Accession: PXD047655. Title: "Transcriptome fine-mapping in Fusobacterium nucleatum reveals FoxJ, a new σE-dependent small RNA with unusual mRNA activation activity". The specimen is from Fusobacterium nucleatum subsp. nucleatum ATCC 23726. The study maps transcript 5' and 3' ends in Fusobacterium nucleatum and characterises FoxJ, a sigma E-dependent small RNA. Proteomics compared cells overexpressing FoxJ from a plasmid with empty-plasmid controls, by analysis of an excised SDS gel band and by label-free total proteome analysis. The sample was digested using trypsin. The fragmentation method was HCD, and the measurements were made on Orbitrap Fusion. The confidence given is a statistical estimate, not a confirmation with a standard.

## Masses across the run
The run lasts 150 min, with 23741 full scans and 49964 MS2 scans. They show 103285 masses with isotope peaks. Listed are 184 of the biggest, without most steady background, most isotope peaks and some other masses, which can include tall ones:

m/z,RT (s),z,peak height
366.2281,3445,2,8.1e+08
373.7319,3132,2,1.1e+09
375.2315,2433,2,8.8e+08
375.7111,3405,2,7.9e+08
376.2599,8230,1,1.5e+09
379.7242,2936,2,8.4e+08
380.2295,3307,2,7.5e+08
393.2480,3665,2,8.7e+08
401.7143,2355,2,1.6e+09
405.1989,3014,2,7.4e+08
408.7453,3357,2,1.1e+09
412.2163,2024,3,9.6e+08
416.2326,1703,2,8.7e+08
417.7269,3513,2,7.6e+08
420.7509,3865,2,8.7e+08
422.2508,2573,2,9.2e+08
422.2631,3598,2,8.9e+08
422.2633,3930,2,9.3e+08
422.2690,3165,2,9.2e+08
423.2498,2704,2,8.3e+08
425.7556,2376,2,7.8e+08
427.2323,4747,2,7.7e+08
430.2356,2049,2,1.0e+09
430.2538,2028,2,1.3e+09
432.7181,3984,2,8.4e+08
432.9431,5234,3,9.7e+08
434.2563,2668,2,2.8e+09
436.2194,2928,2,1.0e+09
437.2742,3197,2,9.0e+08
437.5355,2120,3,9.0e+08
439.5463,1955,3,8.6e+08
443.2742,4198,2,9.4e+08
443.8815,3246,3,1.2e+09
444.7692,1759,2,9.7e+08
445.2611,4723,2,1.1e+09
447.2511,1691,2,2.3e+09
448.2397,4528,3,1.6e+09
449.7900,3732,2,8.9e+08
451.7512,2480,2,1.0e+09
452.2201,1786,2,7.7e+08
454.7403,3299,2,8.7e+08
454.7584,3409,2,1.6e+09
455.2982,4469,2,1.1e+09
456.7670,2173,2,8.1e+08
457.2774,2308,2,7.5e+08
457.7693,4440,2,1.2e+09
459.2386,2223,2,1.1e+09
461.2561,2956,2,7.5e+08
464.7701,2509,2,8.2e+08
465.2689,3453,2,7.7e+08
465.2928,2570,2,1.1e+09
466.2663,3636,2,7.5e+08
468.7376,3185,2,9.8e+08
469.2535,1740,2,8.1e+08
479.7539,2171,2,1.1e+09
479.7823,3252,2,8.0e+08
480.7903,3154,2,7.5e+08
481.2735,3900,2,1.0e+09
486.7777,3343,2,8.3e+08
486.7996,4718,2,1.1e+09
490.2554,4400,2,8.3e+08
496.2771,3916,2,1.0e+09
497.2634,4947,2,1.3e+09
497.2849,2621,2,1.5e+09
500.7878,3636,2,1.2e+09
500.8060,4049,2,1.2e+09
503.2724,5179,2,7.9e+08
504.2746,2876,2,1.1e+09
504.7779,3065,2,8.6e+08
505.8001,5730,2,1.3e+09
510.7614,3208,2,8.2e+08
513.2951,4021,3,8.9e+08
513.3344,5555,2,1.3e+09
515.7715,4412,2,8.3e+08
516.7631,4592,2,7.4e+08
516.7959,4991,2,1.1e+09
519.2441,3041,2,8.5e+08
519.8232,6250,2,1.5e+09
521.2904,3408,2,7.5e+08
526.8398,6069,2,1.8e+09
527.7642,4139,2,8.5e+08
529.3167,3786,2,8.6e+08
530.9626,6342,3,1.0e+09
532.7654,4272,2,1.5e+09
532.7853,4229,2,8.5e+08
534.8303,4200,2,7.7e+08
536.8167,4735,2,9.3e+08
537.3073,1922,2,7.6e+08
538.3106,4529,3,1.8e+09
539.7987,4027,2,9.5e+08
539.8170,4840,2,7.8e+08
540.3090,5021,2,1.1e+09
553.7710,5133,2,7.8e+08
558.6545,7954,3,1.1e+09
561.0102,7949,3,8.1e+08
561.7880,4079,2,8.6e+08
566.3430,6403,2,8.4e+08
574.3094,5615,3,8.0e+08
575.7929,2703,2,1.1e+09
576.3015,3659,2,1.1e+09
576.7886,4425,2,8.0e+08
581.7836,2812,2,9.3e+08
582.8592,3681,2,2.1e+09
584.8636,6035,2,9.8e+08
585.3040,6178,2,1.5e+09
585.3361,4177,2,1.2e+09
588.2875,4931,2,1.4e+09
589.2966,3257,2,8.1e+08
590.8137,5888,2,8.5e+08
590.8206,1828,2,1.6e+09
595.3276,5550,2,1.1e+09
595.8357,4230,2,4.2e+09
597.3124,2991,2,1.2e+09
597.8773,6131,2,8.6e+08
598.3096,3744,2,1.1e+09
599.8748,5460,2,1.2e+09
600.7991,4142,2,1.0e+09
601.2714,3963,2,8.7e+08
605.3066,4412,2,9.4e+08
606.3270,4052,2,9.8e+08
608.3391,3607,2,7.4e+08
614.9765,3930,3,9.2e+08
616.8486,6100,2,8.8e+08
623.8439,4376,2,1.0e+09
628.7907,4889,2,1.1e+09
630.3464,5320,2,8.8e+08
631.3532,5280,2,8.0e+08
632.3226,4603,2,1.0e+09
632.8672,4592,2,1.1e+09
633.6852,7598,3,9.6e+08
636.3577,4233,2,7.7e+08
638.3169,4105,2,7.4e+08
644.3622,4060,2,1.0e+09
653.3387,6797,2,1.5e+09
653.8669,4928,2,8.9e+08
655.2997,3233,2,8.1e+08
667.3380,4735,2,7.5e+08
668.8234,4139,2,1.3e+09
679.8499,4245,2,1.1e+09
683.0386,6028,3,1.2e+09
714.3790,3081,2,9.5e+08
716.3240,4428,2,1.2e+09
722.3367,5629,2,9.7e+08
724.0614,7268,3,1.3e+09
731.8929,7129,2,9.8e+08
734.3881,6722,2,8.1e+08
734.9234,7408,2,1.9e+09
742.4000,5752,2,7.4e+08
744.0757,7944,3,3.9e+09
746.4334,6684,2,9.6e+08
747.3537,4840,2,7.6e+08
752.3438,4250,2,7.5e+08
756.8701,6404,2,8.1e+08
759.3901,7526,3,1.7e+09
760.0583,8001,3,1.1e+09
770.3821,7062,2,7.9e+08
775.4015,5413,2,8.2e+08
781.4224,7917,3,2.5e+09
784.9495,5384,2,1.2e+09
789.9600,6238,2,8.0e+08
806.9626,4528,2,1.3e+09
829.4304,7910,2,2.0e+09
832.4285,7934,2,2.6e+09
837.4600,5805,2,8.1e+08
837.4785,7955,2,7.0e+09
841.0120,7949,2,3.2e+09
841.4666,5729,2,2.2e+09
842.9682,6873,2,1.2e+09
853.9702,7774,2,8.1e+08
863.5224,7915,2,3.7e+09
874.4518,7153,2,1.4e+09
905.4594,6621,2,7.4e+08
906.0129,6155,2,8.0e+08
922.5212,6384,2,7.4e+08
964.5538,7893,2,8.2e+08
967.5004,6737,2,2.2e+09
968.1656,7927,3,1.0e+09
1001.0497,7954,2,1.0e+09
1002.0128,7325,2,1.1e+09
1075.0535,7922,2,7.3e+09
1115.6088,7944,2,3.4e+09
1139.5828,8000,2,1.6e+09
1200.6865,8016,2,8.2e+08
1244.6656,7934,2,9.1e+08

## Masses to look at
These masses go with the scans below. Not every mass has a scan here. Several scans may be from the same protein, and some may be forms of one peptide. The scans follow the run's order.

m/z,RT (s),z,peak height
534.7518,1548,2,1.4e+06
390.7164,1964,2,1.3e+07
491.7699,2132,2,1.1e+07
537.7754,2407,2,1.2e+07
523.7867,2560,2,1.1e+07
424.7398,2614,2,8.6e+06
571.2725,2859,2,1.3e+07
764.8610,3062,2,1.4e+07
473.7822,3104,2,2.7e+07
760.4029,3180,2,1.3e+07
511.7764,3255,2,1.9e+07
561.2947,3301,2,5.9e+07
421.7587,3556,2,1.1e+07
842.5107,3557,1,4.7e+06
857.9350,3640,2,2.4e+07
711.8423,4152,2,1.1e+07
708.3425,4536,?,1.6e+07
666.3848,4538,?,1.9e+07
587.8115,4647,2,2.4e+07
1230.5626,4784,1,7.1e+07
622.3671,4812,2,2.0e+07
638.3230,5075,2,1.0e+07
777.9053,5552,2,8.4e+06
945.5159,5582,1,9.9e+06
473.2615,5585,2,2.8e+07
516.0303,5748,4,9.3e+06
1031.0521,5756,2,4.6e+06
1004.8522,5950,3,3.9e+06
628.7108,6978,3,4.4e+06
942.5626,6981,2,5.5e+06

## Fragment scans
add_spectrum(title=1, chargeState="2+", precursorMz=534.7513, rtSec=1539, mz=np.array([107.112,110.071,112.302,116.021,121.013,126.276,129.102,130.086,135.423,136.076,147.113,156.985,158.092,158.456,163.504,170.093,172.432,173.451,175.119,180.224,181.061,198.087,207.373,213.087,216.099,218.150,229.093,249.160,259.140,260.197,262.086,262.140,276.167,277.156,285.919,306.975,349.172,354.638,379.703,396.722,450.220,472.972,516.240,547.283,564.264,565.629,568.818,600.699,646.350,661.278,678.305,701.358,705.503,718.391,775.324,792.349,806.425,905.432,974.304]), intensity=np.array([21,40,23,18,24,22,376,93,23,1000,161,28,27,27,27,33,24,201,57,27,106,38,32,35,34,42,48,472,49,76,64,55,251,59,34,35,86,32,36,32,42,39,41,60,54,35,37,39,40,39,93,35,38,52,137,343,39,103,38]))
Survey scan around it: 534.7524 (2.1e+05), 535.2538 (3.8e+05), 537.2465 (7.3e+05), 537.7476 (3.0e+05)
What each peak is:
y_1 +K	147.11
y_2 +D	262.14
y_3 +S	349.17
y_4 +T	450.22
y_5 +N	564.26
y_6 +N	678.31
y_7 +N	792.35
y_8 +L	905.43
b_2 +YL	277.16
y_1-H2O	129.10
y_1-NH3	130.09
y_6-NH3	661.28
y_7-NH3	775.32
a_2	249.16
int. NT-H2O	198.09
int. NT	216.10
int. NN	229.09
imm(Y)	136.08
ID: YLNNNTSDK (almost certain)
Source protein: Outer membrane autotransporter barrel domain protein (HMPREF0397_0489, D5RBA4)

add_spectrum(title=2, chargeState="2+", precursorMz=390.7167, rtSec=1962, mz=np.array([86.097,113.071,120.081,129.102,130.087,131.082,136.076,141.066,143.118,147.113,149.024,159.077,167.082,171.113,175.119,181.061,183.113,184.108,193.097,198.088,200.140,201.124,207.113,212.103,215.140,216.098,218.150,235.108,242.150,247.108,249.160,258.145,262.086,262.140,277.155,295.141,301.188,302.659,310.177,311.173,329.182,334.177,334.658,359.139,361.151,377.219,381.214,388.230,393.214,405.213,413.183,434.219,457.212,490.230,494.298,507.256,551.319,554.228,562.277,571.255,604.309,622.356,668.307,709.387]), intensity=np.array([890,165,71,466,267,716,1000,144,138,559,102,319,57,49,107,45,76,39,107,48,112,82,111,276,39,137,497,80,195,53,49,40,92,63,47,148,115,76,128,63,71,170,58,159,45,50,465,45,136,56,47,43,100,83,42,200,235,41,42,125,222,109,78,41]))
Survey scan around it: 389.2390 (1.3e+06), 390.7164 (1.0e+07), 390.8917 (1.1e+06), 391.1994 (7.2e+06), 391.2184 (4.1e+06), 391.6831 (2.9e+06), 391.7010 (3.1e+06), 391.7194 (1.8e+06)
What each peak is:
y_1 +K	147.11
y_2 +A	218.15
y_3 +Y	381.21
y_4 +I	494.30
y_5 +G	551.32
y_6 +A	622.36
y_7 +S	709.39
b_2 +AS	159.08
y_1-H2O	129.10
y_1-NH3	130.09
y_2-H2O	200.14
y_2-NH3	201.12
b_2-H2O	141.07
b_3-H2O	212.10
a_2	131.08
int. GI-CO	143.12
int. GI	171.11
int. SAG-H2O	198.09
int. YA-CO	207.11
int. SAG	216.10
int. YA	235.11
int. AGI	242.15
int. IY-CO	249.16
int. IY	277.16
int. SAGI	329.18
int. GIY	334.18
int. AGIY	405.21
imm(L/I)	86.10
imm(Y)	136.08
ID: ASAGIYAK (almost certain)
Source protein: Outer membrane autotransporter barrel domain protein (HMPREF0397_0489, D5RBA4)

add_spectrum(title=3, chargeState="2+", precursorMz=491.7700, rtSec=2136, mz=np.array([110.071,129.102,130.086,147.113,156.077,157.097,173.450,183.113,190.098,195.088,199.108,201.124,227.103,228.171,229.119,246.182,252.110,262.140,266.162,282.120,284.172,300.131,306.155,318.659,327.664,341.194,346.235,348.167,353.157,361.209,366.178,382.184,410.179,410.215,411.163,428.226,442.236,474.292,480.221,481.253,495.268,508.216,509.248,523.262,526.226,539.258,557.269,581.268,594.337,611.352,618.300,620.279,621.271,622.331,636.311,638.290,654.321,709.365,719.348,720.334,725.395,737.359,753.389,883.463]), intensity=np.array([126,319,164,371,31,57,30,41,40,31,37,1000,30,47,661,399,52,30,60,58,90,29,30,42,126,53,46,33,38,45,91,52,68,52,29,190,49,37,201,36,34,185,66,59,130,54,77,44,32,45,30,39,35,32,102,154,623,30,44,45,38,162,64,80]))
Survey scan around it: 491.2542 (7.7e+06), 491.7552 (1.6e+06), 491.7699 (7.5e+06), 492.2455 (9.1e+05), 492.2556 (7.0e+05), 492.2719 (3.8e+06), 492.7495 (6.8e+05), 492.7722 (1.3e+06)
What each peak is:
y_1 +K	147.11
y_2 +V	246.18
y_8	883.46
y_8^2+	442.24
b_2 +VE	229.12
b_3 +H	366.18
b_4 +N	480.22
b_7 +SGI	737.36
y_1-H2O	129.10
y_1-NH3	130.09
y_2-H2O	228.17
b_3-H2O	348.17
b_7-H2O	719.35
b_7-NH3	720.33
a_2	201.12
a_7	709.37
int. HN	252.11
imm(H)	110.07
ID: VEHNSGIVK (almost certain)
Source protein: Outer membrane autotransporter barrel domain protein (HMPREF0397_0489, D5RBA4)
Apparently also in the isolation window: DLVPESGHK (2+, m/z 491.25): y_2 284.17, y_3 341.19, y_4 428.23, y_5 557.27, y_6 654.32, y_7 753.39

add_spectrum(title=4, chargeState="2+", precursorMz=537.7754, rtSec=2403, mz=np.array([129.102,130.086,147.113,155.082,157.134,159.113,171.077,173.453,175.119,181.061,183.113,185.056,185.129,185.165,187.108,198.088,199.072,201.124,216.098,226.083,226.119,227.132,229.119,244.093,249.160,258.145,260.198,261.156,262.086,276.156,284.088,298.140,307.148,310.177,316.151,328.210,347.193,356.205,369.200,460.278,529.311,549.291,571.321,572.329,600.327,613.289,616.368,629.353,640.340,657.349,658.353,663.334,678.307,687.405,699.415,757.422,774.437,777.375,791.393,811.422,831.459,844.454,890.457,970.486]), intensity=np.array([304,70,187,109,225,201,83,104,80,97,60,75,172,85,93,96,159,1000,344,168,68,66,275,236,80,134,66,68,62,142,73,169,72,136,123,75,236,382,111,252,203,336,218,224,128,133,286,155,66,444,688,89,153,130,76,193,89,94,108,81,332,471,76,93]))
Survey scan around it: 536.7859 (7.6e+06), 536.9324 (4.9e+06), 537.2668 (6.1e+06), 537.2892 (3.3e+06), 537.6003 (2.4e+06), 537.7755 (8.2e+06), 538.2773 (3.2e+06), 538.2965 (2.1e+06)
What each peak is:
y_1 +K	147.11
y_2 +E	276.16
y_3 +A	347.19
y_4 +L	460.28
y_6 +GV	616.37
y_7 +A	687.41
y_8 +S	774.44
y_9 +G	831.46
b_2 +NE	244.09
y_1-H2O	129.10
y_1-NH3	130.09
y_2-H2O	258.15
b_2-H2O	226.08
b_3-NH3	284.09
a_2	216.10
ID: NEGSAGVLAEK (almost certain)
Source protein: Outer membrane autotransporter barrel domain protein (HMPREF0397_0489, D5RBA4)
Apparently also in the isolation window: DLSVEERPK (2+, m/z 536.79): b_2 229.12, b_3 316.15, y_4 529.31, y_5 658.35, y_6 757.42, y_7 844.45

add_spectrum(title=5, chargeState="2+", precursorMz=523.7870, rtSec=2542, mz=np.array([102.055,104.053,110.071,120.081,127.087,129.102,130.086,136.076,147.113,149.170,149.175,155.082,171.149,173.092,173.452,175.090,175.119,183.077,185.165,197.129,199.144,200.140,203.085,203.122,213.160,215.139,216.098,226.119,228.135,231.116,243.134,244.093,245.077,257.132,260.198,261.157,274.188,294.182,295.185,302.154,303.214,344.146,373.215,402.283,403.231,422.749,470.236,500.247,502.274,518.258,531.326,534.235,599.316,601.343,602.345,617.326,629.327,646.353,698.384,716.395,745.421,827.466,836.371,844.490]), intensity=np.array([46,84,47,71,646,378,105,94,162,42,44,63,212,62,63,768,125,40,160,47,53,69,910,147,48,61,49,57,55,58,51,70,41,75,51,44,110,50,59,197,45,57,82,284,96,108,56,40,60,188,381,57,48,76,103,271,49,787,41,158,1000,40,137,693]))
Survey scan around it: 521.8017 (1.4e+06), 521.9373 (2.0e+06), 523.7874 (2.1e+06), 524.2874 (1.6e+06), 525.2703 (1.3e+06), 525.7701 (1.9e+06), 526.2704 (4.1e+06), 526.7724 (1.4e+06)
What each peak is:
y_1 +K	147.11
y_2 +R	303.21
y_3 +V	402.28
y_4 +E	531.33
y_5 +D	646.35
y_6 +V	745.42
y_6^2+	373.22
y_7 +V	844.49
y_7^2+	422.75
b_2 +AM	203.09
b_3 +V	302.15
y_1-H2O	129.10
y_1-NH3	130.09
y_5-NH3	629.33
y_7-NH3	827.47
a_2	175.09
int. VV-CO	171.15
int. VV	199.14
int. MV-CO	203.12
int. MV	231.12
int. DE	245.08
int. VDE	344.15
int. DEVR	500.25
imm(E)	102.06
imm(M)	104.05
ID: AMVVDEVRK (almost certain)
Source protein: Outer membrane autotransporter barrel domain protein (HMPREF0397_0489, D5RBA4)

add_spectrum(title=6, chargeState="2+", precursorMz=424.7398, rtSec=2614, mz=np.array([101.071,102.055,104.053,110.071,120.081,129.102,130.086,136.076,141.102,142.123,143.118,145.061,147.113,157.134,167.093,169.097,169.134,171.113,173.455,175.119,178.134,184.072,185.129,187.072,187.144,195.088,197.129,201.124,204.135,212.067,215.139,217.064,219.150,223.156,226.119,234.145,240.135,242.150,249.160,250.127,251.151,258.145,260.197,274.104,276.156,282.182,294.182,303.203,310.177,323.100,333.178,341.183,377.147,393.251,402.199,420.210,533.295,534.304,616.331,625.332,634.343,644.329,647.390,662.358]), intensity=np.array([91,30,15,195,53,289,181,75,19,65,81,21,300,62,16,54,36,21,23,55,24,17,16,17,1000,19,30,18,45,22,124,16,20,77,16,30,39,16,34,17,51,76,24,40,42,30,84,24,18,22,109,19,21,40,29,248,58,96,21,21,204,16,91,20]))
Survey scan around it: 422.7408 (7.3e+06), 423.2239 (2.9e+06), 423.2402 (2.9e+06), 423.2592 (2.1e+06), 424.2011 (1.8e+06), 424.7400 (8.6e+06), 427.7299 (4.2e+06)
What each peak is:
y_1 +K	147.11
y_2 +E	276.16
y_3 +G	333.18
y_4 +S	420.21
y_5 +L	533.30
y_6 +T	634.34
b_2 +TI	215.14
y_1-H2O	129.10
y_1-NH3	130.09
y_2-H2O	258.15
y_4-H2O	402.20
y_6-H2O	616.33
b_2-H2O	197.13
a_2	187.14
int. SG	145.06
int. GE	187.07
int. LS	201.12
int. SGE	274.10
imm(E)	102.06
ID: TITLSGEK (almost certain)
Source protein: Outer membrane autotransporter barrel domain protein (HMPREF0397_0489, D5RBA4)

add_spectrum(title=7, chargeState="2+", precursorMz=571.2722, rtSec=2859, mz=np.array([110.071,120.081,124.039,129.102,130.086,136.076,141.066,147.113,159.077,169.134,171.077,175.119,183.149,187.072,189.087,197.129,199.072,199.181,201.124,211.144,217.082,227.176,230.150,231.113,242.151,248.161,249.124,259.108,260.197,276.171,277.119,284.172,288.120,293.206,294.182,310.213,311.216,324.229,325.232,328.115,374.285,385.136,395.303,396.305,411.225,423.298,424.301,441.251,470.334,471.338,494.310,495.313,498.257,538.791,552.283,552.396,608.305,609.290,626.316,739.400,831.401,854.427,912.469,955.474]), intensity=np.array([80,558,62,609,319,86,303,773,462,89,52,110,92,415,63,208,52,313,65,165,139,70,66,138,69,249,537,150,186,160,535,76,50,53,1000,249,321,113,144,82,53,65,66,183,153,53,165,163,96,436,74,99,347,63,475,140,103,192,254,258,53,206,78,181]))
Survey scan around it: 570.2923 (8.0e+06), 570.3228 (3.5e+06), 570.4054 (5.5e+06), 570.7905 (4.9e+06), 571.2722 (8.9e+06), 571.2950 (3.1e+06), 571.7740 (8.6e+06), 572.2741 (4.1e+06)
What each peak is:
y_1 +K	147.11
y_2 +T	248.16
y_3 +Y	411.23
y_4 +S	498.26
y_5 +Q	626.32
y_6 +I	739.40
y_7 +D	854.43
y_8 +T	955.47
b_2 +GE	187.07
b_3 +T	288.12
y_1-H2O	129.10
y_1-NH3	130.09
y_2-H2O	230.15
y_5-H2O	608.31
y_5-NH3	609.29
b_4-H2O	385.14
a_2	159.08
imm(Y)	136.08
ID: GETDIQSYTK (almost certain)
Source protein: Outer membrane autotransporter barrel domain protein (HMPREF0397_0489, D5RBA4)

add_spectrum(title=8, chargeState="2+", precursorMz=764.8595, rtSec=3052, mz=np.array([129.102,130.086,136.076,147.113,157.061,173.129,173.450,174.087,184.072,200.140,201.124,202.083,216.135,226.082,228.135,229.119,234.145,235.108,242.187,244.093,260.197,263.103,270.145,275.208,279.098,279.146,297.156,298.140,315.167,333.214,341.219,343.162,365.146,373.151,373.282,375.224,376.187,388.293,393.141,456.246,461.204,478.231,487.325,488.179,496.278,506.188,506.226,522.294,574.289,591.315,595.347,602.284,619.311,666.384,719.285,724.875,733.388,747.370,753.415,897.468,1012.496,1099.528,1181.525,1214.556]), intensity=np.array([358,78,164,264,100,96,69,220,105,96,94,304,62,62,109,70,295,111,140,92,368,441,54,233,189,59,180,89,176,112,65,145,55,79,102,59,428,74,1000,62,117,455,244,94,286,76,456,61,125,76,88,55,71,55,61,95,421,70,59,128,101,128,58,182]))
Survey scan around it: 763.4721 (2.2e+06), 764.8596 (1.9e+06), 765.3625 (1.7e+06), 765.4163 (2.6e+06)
What each peak is:
y_1 +K	147.11
y_2 +S	234.15
y_3 +V	333.21
y_4 +Y	496.28
y_5 +V	595.35
y_6 +A	666.38
y_7 +S	753.42
y_9 +GS	897.47
y_10 +N[+0.9840]	1012.50
y_11 +S	1099.53
y_12 +D	1214.56
b_2 +NS	202.08
b_3 +I	315.17
y_1-H2O	129.10
y_1-NH3	130.09
y_2-H2O	216.14
b_2-H2O	184.07
b_3-H2O	297.16
b_3-NH3	298.14
a_2	174.09
imm(Y)	136.08
ID: NSIDSN[+0.9840]GSSAVYVSK (almost certain)
Source protein: Outer membrane autotransporter barrel domain protein (HMPREF0397_0489, D5RBA4)

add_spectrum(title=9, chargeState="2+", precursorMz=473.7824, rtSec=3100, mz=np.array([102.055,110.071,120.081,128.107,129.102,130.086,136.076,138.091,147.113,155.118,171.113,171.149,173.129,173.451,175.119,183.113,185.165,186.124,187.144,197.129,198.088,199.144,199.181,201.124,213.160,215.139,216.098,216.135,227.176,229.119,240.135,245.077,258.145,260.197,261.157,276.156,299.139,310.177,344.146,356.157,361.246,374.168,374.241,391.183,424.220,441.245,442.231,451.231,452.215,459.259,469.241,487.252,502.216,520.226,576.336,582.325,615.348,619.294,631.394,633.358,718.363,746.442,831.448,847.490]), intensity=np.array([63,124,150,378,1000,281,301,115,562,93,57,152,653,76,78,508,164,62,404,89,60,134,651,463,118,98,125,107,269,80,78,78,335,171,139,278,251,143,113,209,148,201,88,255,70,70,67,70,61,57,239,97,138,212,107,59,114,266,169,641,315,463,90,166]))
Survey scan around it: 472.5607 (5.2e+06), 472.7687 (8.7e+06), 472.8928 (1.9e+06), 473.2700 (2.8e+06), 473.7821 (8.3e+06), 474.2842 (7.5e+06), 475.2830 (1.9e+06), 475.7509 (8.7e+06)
What each peak is:
y_1 +K	147.11
y_2 +I	260.20
y_3 +T	361.25
y_5 +TN	576.34
y_6 +G	633.36
y_7 +L	746.44
y_8 +T	847.49
b_2 +VT	201.12
y_1-H2O	129.10
y_1-NH3	130.09
y_6-H2O	615.35
b_2-H2O	183.11
a_2	173.13
int. GTNT	374.17
ID: VTLGTNTIK (almost certain)
Source protein: Outer membrane autotransporter barrel domain protein (HMPREF0397_0489, D5RBA4)
Apparently also in the isolation window: ILVVEDEK (2+, m/z 472.77): b_2 227.18, y_2 276.16, y_3 391.18, y_4 520.23, y_5 619.29, y_6 718.36, y_7 831.45

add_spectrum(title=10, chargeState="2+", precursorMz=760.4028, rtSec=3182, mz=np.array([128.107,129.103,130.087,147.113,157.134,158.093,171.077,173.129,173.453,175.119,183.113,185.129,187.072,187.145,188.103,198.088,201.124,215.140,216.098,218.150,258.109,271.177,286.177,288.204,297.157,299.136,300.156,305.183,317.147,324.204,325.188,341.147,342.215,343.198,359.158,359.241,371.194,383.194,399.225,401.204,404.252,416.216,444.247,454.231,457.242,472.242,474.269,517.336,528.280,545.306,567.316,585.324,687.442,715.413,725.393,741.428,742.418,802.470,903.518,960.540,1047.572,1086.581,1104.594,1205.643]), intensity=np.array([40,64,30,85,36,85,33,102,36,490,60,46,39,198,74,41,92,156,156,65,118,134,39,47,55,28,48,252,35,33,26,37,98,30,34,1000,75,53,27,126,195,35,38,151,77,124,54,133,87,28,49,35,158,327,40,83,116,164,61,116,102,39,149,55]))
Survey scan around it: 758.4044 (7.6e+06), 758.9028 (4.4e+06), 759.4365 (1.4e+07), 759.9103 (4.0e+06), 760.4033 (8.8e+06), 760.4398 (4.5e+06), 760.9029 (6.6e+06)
What each peak is:
y_1 +K	147.11
y_2 +A	218.15
y_3 +S	305.18
y_4 +V	404.25
y_5 +I	517.34
y_7 +GI	687.44
y_8 +N[+0.9840]	802.47
y_9 +T	903.52
y_10 +G	960.54
y_11 +S	1047.57
y_12 +G	1104.59
y_13 +T	1205.64
b_2 +VT	201.12
b_4 +NT	416.22
y_1-H2O	129.10
y_1-NH3	130.09
y_12-H2O	1086.58
b_2-H2O	183.11
b_3-H2O	297.16
a_2	173.13
int. TNT-H2O	299.14
int. TNT	317.15
int. N[+0.9840]GII	399.23
ID: VTNTGSGTN[+0.9840]GIIVSAK (almost certain)
Source protein: Outer membrane autotransporter barrel domain protein (HMPREF0397_0489, D5RBA4)

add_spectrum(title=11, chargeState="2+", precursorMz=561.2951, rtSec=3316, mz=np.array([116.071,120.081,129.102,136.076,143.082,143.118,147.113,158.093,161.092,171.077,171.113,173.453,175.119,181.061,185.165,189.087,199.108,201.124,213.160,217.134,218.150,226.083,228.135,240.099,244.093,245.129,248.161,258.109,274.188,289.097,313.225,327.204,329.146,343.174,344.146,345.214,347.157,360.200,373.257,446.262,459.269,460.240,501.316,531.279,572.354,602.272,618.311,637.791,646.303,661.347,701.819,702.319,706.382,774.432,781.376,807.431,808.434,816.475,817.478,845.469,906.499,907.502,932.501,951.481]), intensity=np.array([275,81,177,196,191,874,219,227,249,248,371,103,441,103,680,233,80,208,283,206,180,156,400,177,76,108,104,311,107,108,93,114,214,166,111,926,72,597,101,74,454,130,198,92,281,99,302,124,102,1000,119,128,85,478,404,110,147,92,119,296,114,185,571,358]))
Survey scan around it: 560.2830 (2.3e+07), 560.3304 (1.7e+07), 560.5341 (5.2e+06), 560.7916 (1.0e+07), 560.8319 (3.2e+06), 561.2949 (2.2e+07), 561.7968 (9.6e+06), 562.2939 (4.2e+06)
What each peak is:
y_1 +K	147.11
y_2 +T	248.16
y_3 +P	345.21
y_4 +D	460.24
y_5 +A	531.28
y_6 +S	618.31
y_7 +Y	781.38
y_9 +GL	951.48
b_2 +AV	171.11
b_3 +G	228.14
y_1-H2O	129.10
y_3-H2O	327.20
a_2	143.12
imm(Y)	136.08
ID: AVGLYSADPTK (almost certain)
Source protein: Outer membrane autotransporter barrel domain protein (HMPREF0397_0489, D5RBA4)
Apparently also in the isolation window: STSAIC[+57.0215]QVVR (2+, m/z 560.79): y_1 175.12, b_2 189.09, y_2 274.19, b_4 347.16, y_3 373.26, y_4 501.32, y_5 661.35, y_6 774.43, y_7 845.47, y_8 932.50

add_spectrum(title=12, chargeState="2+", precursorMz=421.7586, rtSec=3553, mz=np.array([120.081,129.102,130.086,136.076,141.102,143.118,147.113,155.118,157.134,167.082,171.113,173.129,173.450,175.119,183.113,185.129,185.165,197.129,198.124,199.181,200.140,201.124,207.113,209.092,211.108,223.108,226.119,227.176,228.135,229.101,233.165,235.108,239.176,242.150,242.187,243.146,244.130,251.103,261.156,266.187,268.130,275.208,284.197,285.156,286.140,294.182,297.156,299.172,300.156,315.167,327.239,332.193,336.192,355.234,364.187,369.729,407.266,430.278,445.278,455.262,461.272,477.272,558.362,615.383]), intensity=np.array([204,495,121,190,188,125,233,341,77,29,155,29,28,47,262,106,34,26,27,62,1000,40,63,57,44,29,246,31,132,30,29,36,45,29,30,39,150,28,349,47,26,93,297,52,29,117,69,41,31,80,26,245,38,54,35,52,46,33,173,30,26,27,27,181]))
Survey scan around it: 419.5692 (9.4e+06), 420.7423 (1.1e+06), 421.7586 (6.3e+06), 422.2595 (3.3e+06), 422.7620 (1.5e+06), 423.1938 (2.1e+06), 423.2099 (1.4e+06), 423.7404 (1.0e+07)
What each peak is:
y_1 +K	147.11
y_2 +N	261.16
y_3 +A	332.19
y_4 +L	445.28
y_5 +I	558.36
y_6 +G	615.38
b_2 +NI	228.14
b_3 +G	285.16
y_1-H2O	129.10
y_1-NH3	130.09
y_2-H2O	243.15
y_2-NH3	244.13
y_3-NH3	315.17
b_2-NH3	211.11
b_3-NH3	268.13
a_2	200.14
int. IGI	284.20
int. LAN	299.17
int. GILA	355.23
ID: NIGILANK (almost certain)
Source protein: Outer membrane autotransporter barrel domain protein (HMPREF0397_0489, D5RBA4)

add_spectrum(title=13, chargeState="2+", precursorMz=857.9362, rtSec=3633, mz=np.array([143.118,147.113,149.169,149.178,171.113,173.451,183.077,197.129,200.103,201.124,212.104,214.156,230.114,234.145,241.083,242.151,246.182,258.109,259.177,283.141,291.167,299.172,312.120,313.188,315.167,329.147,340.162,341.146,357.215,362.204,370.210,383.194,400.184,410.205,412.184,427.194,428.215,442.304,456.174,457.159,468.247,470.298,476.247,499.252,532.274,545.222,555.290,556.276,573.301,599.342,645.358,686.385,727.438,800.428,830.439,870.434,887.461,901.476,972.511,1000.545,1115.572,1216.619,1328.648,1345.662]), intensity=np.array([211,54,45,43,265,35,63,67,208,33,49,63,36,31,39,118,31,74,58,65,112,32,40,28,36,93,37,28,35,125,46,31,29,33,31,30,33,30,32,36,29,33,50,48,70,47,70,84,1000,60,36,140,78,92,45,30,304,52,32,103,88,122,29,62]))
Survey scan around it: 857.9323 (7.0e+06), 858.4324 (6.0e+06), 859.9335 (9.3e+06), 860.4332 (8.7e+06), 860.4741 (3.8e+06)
What each peak is:
y_1 +K	147.11
y_2 +S	234.15
y_3 +G	291.17
y_4 +A	362.20
y_5 +N	476.25
y_6 +P	573.30
y_7 +L	686.39
y_8 +N	800.43
y_9 +S	887.46
y_10 +I	1000.55
y_11 +D	1115.57
y_12 +T	1216.62
y_13 +E	1345.66
b_2 +AV	171.11
b_3 +A	242.15
b_4 +Q	370.21
b_5 +E	499.25
y_6-H2O	555.29
y_6-NH3	556.28
y_9-NH3	870.43
y_13-NH3	1328.65
a_2	143.12
a_3	214.16
int. AQ	200.10
int. IS	201.12
int. PN	212.10
int. QE-CO	230.11
int. QE	258.11
int. PNA	283.14
int. VAQ	299.17
int. ISN	315.17
int. AQE	329.15
int. PNAG	340.16
int. PNAGS	427.19
int. VAQE	428.22
ID: AVAQETDISNLPNAGSK (almost certain)
Source protein: Outer membrane autotransporter barrel domain protein (HMPREF0397_0489, D5RBA4)

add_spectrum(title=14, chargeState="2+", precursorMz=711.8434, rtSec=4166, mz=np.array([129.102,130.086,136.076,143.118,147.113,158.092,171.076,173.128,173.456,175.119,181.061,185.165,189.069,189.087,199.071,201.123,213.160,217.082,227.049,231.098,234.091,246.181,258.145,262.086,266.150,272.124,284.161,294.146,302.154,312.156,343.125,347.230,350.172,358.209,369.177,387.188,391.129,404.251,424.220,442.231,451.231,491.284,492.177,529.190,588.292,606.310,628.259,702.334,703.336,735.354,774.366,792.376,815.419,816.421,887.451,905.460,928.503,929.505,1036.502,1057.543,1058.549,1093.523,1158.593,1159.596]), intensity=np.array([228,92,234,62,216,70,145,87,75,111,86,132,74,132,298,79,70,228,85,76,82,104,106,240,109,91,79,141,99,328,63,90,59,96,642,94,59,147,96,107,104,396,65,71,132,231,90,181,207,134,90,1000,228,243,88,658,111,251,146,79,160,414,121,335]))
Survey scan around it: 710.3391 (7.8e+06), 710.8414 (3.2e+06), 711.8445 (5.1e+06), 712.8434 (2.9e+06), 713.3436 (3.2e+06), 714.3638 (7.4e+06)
What each peak is:
y_1 +K	147.11
y_2 +V	246.18
y_3 +T	347.23
y_4 +G	404.25
y_5 +S	491.28
y_6 +D	606.31
y_7 +E	735.35
y_8 +G	792.38
y_9 +L	905.46
y_10 +M	1036.50
y_11 +G	1093.52
b_2 +ES	217.08
b_4 +LG	387.19
y_1-H2O	129.10
y_1-NH3	130.09
y_8-H2O	774.37
y_9-H2O	887.45
b_2-H2O	199.07
b_3-H2O	312.16
b_4-H2O	369.18
a_2	189.09
parent-NH3^2+	703.34
int. SL-CO	173.13
int. GM	189.07
int. SL	201.12
int. SLG	258.15
int. LGM	302.15
ID: ESLGMLGEDSGTVK (almost certain)
Source protein: Outer membrane autotransporter barrel domain protein (HMPREF0397_0489, D5RBA4)
Apparently also in the isolation window: TC[+57.0215]TELLNHFRE (2+, m/z 710.34): b_2 262.09, y_3 451.23, b_4 492.18, y_4 588.29, y_5 702.33, y_6 815.42, y_7 928.50, y_8 1057.54, y_9 1158.59

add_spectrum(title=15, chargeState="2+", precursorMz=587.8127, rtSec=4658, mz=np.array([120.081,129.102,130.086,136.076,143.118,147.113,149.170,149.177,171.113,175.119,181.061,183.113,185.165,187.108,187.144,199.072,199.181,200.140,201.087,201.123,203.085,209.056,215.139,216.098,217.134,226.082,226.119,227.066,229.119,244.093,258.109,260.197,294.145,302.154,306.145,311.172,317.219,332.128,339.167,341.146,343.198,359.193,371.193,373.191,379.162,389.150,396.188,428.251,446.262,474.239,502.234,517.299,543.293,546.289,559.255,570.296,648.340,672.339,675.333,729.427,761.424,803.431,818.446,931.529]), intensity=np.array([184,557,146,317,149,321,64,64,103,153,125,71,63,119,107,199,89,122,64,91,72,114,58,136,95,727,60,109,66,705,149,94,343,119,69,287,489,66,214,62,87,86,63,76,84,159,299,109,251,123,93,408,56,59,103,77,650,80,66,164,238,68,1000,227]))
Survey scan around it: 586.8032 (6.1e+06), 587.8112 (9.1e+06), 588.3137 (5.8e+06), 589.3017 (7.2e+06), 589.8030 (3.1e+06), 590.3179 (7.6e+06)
What each peak is:
y_1 +K	147.11
y_2 +I	260.20
y_3 +G	317.22
y_4 +E	446.26
y_5 +A	517.30
y_6 +M	648.34
y_7 +L	761.42
y_8 +G	818.45
y_9 +I	931.53
b_2 +EN	244.09
y_1-H2O	129.10
y_1-NH3	130.09
y_4-H2O	428.25
b_2-H2O	226.08
b_2-NH3	227.07
b_3-H2O	339.17
b_4-H2O	396.19
a_2	216.10
int. IG-CO	143.12
int. IG	171.11
int. AE	201.09
int. MA	203.09
int. AEG	258.11
int. GLM	302.15
int. MAE	332.13
int. AEGI	371.19
int. GLMA	373.19
int. MAEG	389.15
ID: ENIGLMAEGIK (almost certain)
Source protein: Outer membrane autotransporter barrel domain protein (HMPREF0397_0489, D5RBA4)

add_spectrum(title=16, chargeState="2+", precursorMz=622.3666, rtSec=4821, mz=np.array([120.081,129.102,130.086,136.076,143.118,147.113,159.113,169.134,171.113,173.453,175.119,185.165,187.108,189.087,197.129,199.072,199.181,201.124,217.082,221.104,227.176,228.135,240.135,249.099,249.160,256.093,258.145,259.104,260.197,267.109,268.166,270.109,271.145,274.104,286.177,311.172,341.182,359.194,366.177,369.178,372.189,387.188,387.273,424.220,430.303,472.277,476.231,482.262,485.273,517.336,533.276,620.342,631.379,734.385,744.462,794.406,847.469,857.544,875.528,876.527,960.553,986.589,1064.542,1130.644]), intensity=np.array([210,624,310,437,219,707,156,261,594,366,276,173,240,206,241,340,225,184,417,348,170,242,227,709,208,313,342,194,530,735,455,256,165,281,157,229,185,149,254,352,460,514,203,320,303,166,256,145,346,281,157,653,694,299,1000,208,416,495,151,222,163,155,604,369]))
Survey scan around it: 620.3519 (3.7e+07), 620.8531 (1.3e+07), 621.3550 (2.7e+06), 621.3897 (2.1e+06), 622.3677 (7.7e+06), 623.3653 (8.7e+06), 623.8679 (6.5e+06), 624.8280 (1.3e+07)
What each peak is:
y_1 +K	147.11
y_2 +I	260.20
y_4 +GI	430.30
y_5 +S	517.34
y_6 +N	631.38
y_7 +I	744.46
y_8 +I	857.54
y_9 +E	986.59
y_11 +GS	1130.64
b_2 +LG	171.11
b_3 +S	258.15
b_4 +E	387.19
y_1-H2O	129.10
y_1-NH3	130.09
b_3-H2O	240.14
b_4-H2O	369.18
b_5-H2O	482.26
a_2	143.12
a_4	359.19
int. GSE-H2O	256.09
int. NSG	259.10
int. GSE	274.10
int. INSG	372.19
ID: LGSEIINSGIIK (almost certain)
Source protein: Outer membrane autotransporter barrel domain protein (HMPREF0397_0489, D5RBA4)

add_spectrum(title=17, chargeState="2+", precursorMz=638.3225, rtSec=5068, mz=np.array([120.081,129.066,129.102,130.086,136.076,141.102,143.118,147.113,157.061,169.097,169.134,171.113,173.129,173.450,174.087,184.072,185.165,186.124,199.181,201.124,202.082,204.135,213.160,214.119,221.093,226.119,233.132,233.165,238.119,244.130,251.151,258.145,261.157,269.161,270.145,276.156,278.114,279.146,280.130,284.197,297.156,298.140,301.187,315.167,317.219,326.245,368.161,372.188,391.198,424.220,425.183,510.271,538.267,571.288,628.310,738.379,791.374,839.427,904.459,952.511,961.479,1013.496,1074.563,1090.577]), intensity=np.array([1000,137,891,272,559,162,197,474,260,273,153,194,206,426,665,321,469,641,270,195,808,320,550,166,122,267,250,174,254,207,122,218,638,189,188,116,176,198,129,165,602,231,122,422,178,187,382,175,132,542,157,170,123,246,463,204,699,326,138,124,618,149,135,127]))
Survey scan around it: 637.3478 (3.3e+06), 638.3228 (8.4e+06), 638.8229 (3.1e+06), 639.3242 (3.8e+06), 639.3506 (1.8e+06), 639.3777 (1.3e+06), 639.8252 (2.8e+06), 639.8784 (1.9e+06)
What each peak is:
y_1 +K	147.11
y_2 +N	261.16
y_3 +Y	424.22
y_4 +F	571.29
y_5 +G	628.31
y_6 +Y	791.37
y_7 +I	904.46
y_8 +G	961.48
y_9 +I	1074.56
b_2 +NS	202.08
b_3 +I	315.17
b_4 +G	372.19
y_1-H2O	129.10
y_1-NH3	130.09
y_2-NH3	244.13
b_2-H2O	184.07
b_3-H2O	297.16
b_3-NH3	298.14
a_2	174.09
int. IG-CO	143.12
int. IG	171.11
int. SI-CO	173.13
int. SI	201.12
int. YG	221.09
int. SIG	258.15
int. YN	278.11
int. IGI	284.20
int. YGF	368.16
int. GIYG	391.20
int. FYN	425.18
imm(F)	120.08
imm(Y)	136.08
ID: NSIGIYGFYNK (almost certain)
Source protein: Outer membrane autotransporter barrel domain protein (HMPREF0397_0489, D5RBA4)

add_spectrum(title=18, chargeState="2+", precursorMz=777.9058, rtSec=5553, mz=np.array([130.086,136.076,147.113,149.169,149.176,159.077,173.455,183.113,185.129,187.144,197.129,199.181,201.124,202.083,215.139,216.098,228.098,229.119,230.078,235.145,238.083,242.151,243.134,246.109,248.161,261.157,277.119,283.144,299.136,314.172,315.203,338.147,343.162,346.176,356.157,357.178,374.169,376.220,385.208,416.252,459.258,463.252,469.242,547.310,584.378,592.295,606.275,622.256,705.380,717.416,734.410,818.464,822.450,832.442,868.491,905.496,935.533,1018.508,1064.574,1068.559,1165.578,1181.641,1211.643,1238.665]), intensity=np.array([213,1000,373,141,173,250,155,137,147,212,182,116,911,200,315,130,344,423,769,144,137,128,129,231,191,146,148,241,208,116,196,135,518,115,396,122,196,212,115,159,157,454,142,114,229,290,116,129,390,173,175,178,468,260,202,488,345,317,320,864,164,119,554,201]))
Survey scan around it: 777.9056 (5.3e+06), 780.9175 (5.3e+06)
What each peak is:
y_1 +K	147.11
y_2 +T	248.16
y_4 +GA	376.22
y_5 +S	463.25
y_6 +E	592.30
y_7 +I	705.38
y_8 +I	818.46
y_9 +S	905.50
y_10 +Y	1068.56
y_11 +I	1181.64
y_12 +G	1238.67
b_2 +TG	159.08
b_3 +S	246.11
b_5 +AG	374.17
y_1-NH3	130.09
b_3-H2O	228.10
b_4-H2O	299.14
b_5-H2O	356.16
b_6-H2O	469.24
int. GSA	216.10
int. AGI	242.15
imm(Y)	136.08
ID: TGSAGIYSIIESGATK (almost certain)
Source protein: Outer membrane autotransporter barrel domain protein (HMPREF0397_0489, D5RBA4)

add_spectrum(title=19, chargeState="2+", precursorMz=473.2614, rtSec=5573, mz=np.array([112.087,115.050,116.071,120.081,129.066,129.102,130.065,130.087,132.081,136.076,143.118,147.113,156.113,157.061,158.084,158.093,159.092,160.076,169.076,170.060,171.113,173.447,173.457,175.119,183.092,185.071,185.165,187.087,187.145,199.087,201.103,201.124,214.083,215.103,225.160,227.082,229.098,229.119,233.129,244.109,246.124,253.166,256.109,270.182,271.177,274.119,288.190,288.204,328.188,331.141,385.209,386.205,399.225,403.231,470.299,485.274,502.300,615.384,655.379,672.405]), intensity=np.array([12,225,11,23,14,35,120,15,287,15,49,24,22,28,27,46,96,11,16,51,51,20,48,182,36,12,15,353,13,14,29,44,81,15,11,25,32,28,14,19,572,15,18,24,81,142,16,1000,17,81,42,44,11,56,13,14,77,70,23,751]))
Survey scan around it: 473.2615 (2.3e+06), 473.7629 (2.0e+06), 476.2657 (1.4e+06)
What each peak is:
y_1 +R	175.12
y_2 +L	288.20
y_3 +D	403.23
y_4 +V	502.30
y_5 +L	615.38
y_6 +G	672.41
b_2 +SW	274.12
b_3 +G	331.14
y_1-NH3	158.09
y_2-NH3	271.18
y_3-NH3	386.21
y_4-NH3	485.27
y_6-NH3	655.38
b_2-H2O	256.11
a_2	246.12
int. GL-CO	143.12
int. GL	171.11
int. DL-CO	201.12
int. VD	215.10
int. DL	229.12
int. WG	244.11
int. GLV	270.18
int. LVD	328.19
int. GLVD	385.21
imm(R-NH3)	112.09
imm(W)	159.09
ID: SWGLVDLR (almost certain)
Source protein: Outer membrane autotransporter barrel domain protein (HMPREF0397_0489, D5RBA4)

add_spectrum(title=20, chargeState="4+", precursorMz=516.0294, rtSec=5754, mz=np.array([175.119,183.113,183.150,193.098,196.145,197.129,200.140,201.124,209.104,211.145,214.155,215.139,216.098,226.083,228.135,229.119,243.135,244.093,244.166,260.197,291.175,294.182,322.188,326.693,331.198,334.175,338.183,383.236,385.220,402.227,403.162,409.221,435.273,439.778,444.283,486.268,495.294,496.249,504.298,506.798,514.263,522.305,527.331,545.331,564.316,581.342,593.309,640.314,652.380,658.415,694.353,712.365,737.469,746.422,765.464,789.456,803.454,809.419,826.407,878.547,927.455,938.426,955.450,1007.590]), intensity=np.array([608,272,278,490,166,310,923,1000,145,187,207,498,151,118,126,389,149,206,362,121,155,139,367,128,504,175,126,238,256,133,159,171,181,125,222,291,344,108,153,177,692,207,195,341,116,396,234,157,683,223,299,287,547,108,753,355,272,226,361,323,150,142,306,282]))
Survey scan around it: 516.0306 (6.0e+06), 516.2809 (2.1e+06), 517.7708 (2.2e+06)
What each peak is:
y_2 +PK	244.17
y_3 +S	331.20
y_4 +I	444.28
y_5 +H	581.34
y_5^2+	291.18
y_6 +A	652.38
y_6^2+	326.69
y_7 +L	765.46
y_7^2+	383.24
y_8 +I	878.55
y_8^2+	439.78
y_9 +E	1007.59
y_9^2+	504.30
b_2 +DL	229.12
b_3 +R	385.22
b_4 +E	514.26
b_6 +PT	712.37
b_7 +N	826.41
b_8 +E	955.45
b_14^2+	809.42
y_5-NH3	564.32
y_9-H2O^2+	495.29
b_4-H2O	496.25
b_5-H2O	593.31
b_6-H2O	694.35
b_8-NH3	938.43
b_11-NH3^2+	640.31
a_2	201.12
a_4	486.27
a_8	927.46
int. AH	209.10
int. EI-CO	215.14
int. TN	216.10
int. NE-H2O	226.08
int. EI	243.14
int. NE	244.09
int. LAH	322.19
int. HIS	338.18
int. AHIS	409.22
int. ILAH	435.27
ID: DLREPTNEVEILAHISPK (almost certain)
Source protein: Outer membrane autotransporter barrel domain protein (HMPREF0397_0489, D5RBA4)

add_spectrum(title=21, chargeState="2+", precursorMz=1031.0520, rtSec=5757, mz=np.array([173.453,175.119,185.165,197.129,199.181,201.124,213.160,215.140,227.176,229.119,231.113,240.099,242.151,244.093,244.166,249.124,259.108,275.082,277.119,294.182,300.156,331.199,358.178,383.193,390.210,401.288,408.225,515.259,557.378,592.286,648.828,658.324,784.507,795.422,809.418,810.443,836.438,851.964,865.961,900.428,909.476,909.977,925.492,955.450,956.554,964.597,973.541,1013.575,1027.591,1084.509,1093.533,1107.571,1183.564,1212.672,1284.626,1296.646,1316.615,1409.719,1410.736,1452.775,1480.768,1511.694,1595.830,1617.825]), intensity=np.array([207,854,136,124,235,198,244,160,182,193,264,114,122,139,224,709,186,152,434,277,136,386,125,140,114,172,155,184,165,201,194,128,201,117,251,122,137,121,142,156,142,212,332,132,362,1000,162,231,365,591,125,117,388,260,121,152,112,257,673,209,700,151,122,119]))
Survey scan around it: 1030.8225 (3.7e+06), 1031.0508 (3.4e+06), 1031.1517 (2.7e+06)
Same neutral mass as scan 20, in a different charge state and at about the same time. Recurring here: scan 20's b_2, b_8, b_14^2+, y_2 and y_3.
What each peak is:
y_2 +PK	244.17
y_3 +S	331.20
y_17^2+	973.54
b_2 +DL	229.12
b_8	955.45
b_10 +VE	1183.56
b_10^2+	592.29
b_11 +I	1296.65
b_11^2+	648.83
b_12 +L	1409.72
b_13 +A	1480.77
b_14 +H	1617.83
b_14^2+	809.42
b_15^2+ +I	865.96
b_16^2+ +S	909.48
a_2	201.12
a_13	1452.78
b_16^2+ M+1	909.98
ID: DLREPTNEVEILAHISPK (almost certain)
Source protein: Outer membrane autotransporter barrel domain protein (HMPREF0397_0489, D5RBA4)

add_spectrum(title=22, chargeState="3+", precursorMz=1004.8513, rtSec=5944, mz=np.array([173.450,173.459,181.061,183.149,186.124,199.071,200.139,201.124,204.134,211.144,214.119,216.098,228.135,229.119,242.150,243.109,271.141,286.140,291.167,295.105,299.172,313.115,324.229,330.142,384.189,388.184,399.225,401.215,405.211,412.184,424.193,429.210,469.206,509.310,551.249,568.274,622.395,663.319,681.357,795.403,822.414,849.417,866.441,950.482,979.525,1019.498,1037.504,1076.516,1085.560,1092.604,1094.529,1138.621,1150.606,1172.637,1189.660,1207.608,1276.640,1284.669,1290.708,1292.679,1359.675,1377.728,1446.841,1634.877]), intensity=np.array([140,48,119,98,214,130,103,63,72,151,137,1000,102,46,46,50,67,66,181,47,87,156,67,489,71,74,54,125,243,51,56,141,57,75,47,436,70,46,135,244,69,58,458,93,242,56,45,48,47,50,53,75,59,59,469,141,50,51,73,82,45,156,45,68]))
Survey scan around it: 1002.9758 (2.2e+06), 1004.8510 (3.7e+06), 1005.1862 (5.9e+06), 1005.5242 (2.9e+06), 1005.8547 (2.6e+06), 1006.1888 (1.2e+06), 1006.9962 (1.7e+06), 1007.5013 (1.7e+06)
What each peak is:
y_2 +GK	204.13
y_3 +S	291.17
y_4 +N	405.21
y_5 +Y	568.27
y_6 +I	681.36
y_7 +N	795.40
y_8 +A	866.44
y_9 +I	979.53
y_10 +L	1092.60
y_11 +P	1189.66
y_12 +T	1290.71
y_13 +S	1377.73
y_16 +GSI	1634.88
y_25^2+	1292.68
b_2 +SQ	216.10
b_3 +N	330.14
b_4 +V	429.21
y_2-H2O	186.12
y_4-NH3	388.18
y_5-NH3	551.25
y_8-NH3	849.42
y_11-NH3	1172.64
b_2-NH3	199.07
b_3-NH3	313.12
b_4-NH3	412.18
b_5-NH3	469.21
a_4	401.22
int. PL-CO	183.15
int. NI-CO	200.14
int. SI	201.12
int. PL	211.14
int. NV	214.12
int. NI	228.14
int. ID	229.12
int. LQ	242.15
int. QN	243.11
int. NVG	271.14
int. GID	286.14
int. LQG	299.17
int. PLI	324.23
int. GIDL	399.23
int. QGTH	424.19
int. PLIAN	509.31
int. PLIANI	622.40
ID: SQNVGIDLQGTHQGSISTPLIANIYNSGK (almost certain)
Source protein: Outer membrane autotransporter barrel domain protein (HMPREF0397_0489, D5RBA4)

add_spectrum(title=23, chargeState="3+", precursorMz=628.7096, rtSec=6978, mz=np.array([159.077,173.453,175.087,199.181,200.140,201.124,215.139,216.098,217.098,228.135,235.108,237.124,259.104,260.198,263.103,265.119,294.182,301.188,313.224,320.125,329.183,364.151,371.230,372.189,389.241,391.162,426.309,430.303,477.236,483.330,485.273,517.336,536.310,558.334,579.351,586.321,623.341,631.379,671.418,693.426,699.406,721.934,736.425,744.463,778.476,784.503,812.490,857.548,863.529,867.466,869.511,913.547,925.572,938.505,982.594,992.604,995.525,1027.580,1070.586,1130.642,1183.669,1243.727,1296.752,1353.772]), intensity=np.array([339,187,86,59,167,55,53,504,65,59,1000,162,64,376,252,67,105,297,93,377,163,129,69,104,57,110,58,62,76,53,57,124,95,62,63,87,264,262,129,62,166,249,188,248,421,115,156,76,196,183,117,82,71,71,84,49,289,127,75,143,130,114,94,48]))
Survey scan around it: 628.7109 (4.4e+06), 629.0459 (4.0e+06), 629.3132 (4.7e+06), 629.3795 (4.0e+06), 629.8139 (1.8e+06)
Against scan 16, the neutral mass is about 640.39 Da heavier. Shared peaks include scan 16's y_2, y_4, y_5, y_6, y_7, y_8 and y_11. Shifted by that mass: that scan's b_4 to 1027.58 (b_11 here).
What each peak is:
y_2 +IK	260.20
y_4 +GI	430.30
y_5 +S	517.34
y_6 +N	631.38
y_7 +I	744.46
y_8 +I	857.55
y_11 +GSE	1130.64
y_12 +L	1243.73
y_13^2+ +K[+14.0157]	693.43
y_14^2+ +G	721.93
y_15^2+ +I	778.48
y_17^2+ +GI	863.53
b_2 +SA	159.08
b_3 +G	216.10
b_4 +I	329.18
b_11	1027.58
b_18^2+	869.51
a_4	301.19
int. NSG	259.10
int. IGK[+14.0157]	313.22
int. SGII	371.23
int. INSG	372.19
int. IIGK[+14.0157]	426.31
ID: SAGIIGK[+14.0157]LGSEIINSGIIK (highly likely)
Source protein: Outer membrane autotransporter barrel domain protein (HMPREF0397_0489, D5RBA4)

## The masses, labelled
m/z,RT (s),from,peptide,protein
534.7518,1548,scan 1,YLNNNTSDK,Outer membrane autotransporter barrel domain protein (D5RBA4)
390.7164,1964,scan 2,ASAGIYAK,Outer membrane autotransporter barrel domain protein (D5RBA4)
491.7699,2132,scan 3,VEHNSGIVK,Outer membrane autotransporter barrel domain protein (D5RBA4)
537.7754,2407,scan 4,NEGSAGVLAEK,Outer membrane autotransporter barrel domain protein (D5RBA4)
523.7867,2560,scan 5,AMVVDEVRK,Outer membrane autotransporter barrel domain protein (D5RBA4)
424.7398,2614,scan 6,TITLSGEK,Outer membrane autotransporter barrel domain protein (D5RBA4)
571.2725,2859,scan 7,GETDIQSYTK,Outer membrane autotransporter barrel domain protein (D5RBA4)
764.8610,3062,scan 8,NSIDSN[+0.9840]GSSAVYVSK,Outer membrane autotransporter barrel domain protein (D5RBA4)
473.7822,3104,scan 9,VTLGTNTIK,Outer membrane autotransporter barrel domain protein (D5RBA4)
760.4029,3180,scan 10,VTNTGSGTN[+0.9840]GIIVSAK,Outer membrane autotransporter barrel domain protein (D5RBA4)
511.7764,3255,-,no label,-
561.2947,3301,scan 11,AVGLYSADPTK,Outer membrane autotransporter barrel domain protein (D5RBA4)
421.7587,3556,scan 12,NIGILANK,Outer membrane autotransporter barrel domain protein (D5RBA4)
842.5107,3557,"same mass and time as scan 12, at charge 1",NIGILANK,Outer membrane autotransporter barrel domain protein (D5RBA4)
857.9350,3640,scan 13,AVAQETDISNLPNAGSK,Outer membrane autotransporter barrel domain protein (D5RBA4)
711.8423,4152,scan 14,ESLGMLGEDSGTVK,Outer membrane autotransporter barrel domain protein (D5RBA4)
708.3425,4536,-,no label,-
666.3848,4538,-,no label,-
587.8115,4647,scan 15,ENIGLMAEGIK,Outer membrane autotransporter barrel domain protein (D5RBA4)
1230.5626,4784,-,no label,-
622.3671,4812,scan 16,LGSEIINSGIIK,Outer membrane autotransporter barrel domain protein (D5RBA4)
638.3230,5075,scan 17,NSIGIYGFYNK,Outer membrane autotransporter barrel domain protein (D5RBA4)
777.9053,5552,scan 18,TGSAGIYSIIESGATK,Outer membrane autotransporter barrel domain protein (D5RBA4)
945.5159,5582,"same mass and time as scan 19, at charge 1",SWGLVDLR,Outer membrane autotransporter barrel domain protein (D5RBA4)
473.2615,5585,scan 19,SWGLVDLR,Outer membrane autotransporter barrel domain protein (D5RBA4)
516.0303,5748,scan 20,DLREPTNEVEILAHISPK,Outer membrane autotransporter barrel domain protein (D5RBA4)
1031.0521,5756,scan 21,DLREPTNEVEILAHISPK,Outer membrane autotransporter barrel domain protein (D5RBA4)
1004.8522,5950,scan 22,SQNVGIDLQGTHQGSISTPLIANIYNSGK,Outer membrane autotransporter barrel domain protein (D5RBA4)
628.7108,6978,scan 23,SAGIIGK[+14.0157]LGSEIINSGIIK,Outer membrane autotransporter barrel domain protein (D5RBA4)
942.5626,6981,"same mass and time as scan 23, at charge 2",SAGIIGK[+14.0157]LGSEIINSGIIK,Outer membrane autotransporter barrel domain protein (D5RBA4)

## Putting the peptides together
- Scans 1, 2, 3, 4, 5, 6, 7, 8, 9, 10, 11, 12, 13, 14, 15, 16, 17, 18, 19, 20, 21, 22 and 23: 22 peptides of Outer membrane autotransporter barrel domain protein (HMPREF0397_0489, D5RBA4). These scans cover residues 197-222, 420-428, 444-472, 671-687, 951-959, 1017-1027, 1068-1076, 1300-1307, 1497-1512, 1557-1567, 1570-1585, 1587-1605, 1891-1898, 1930-1937, 1962-1975, 2131-2145, 2230-2239, 2328-2336, 2446-2456 and 2504-2514 of its 3786 residues.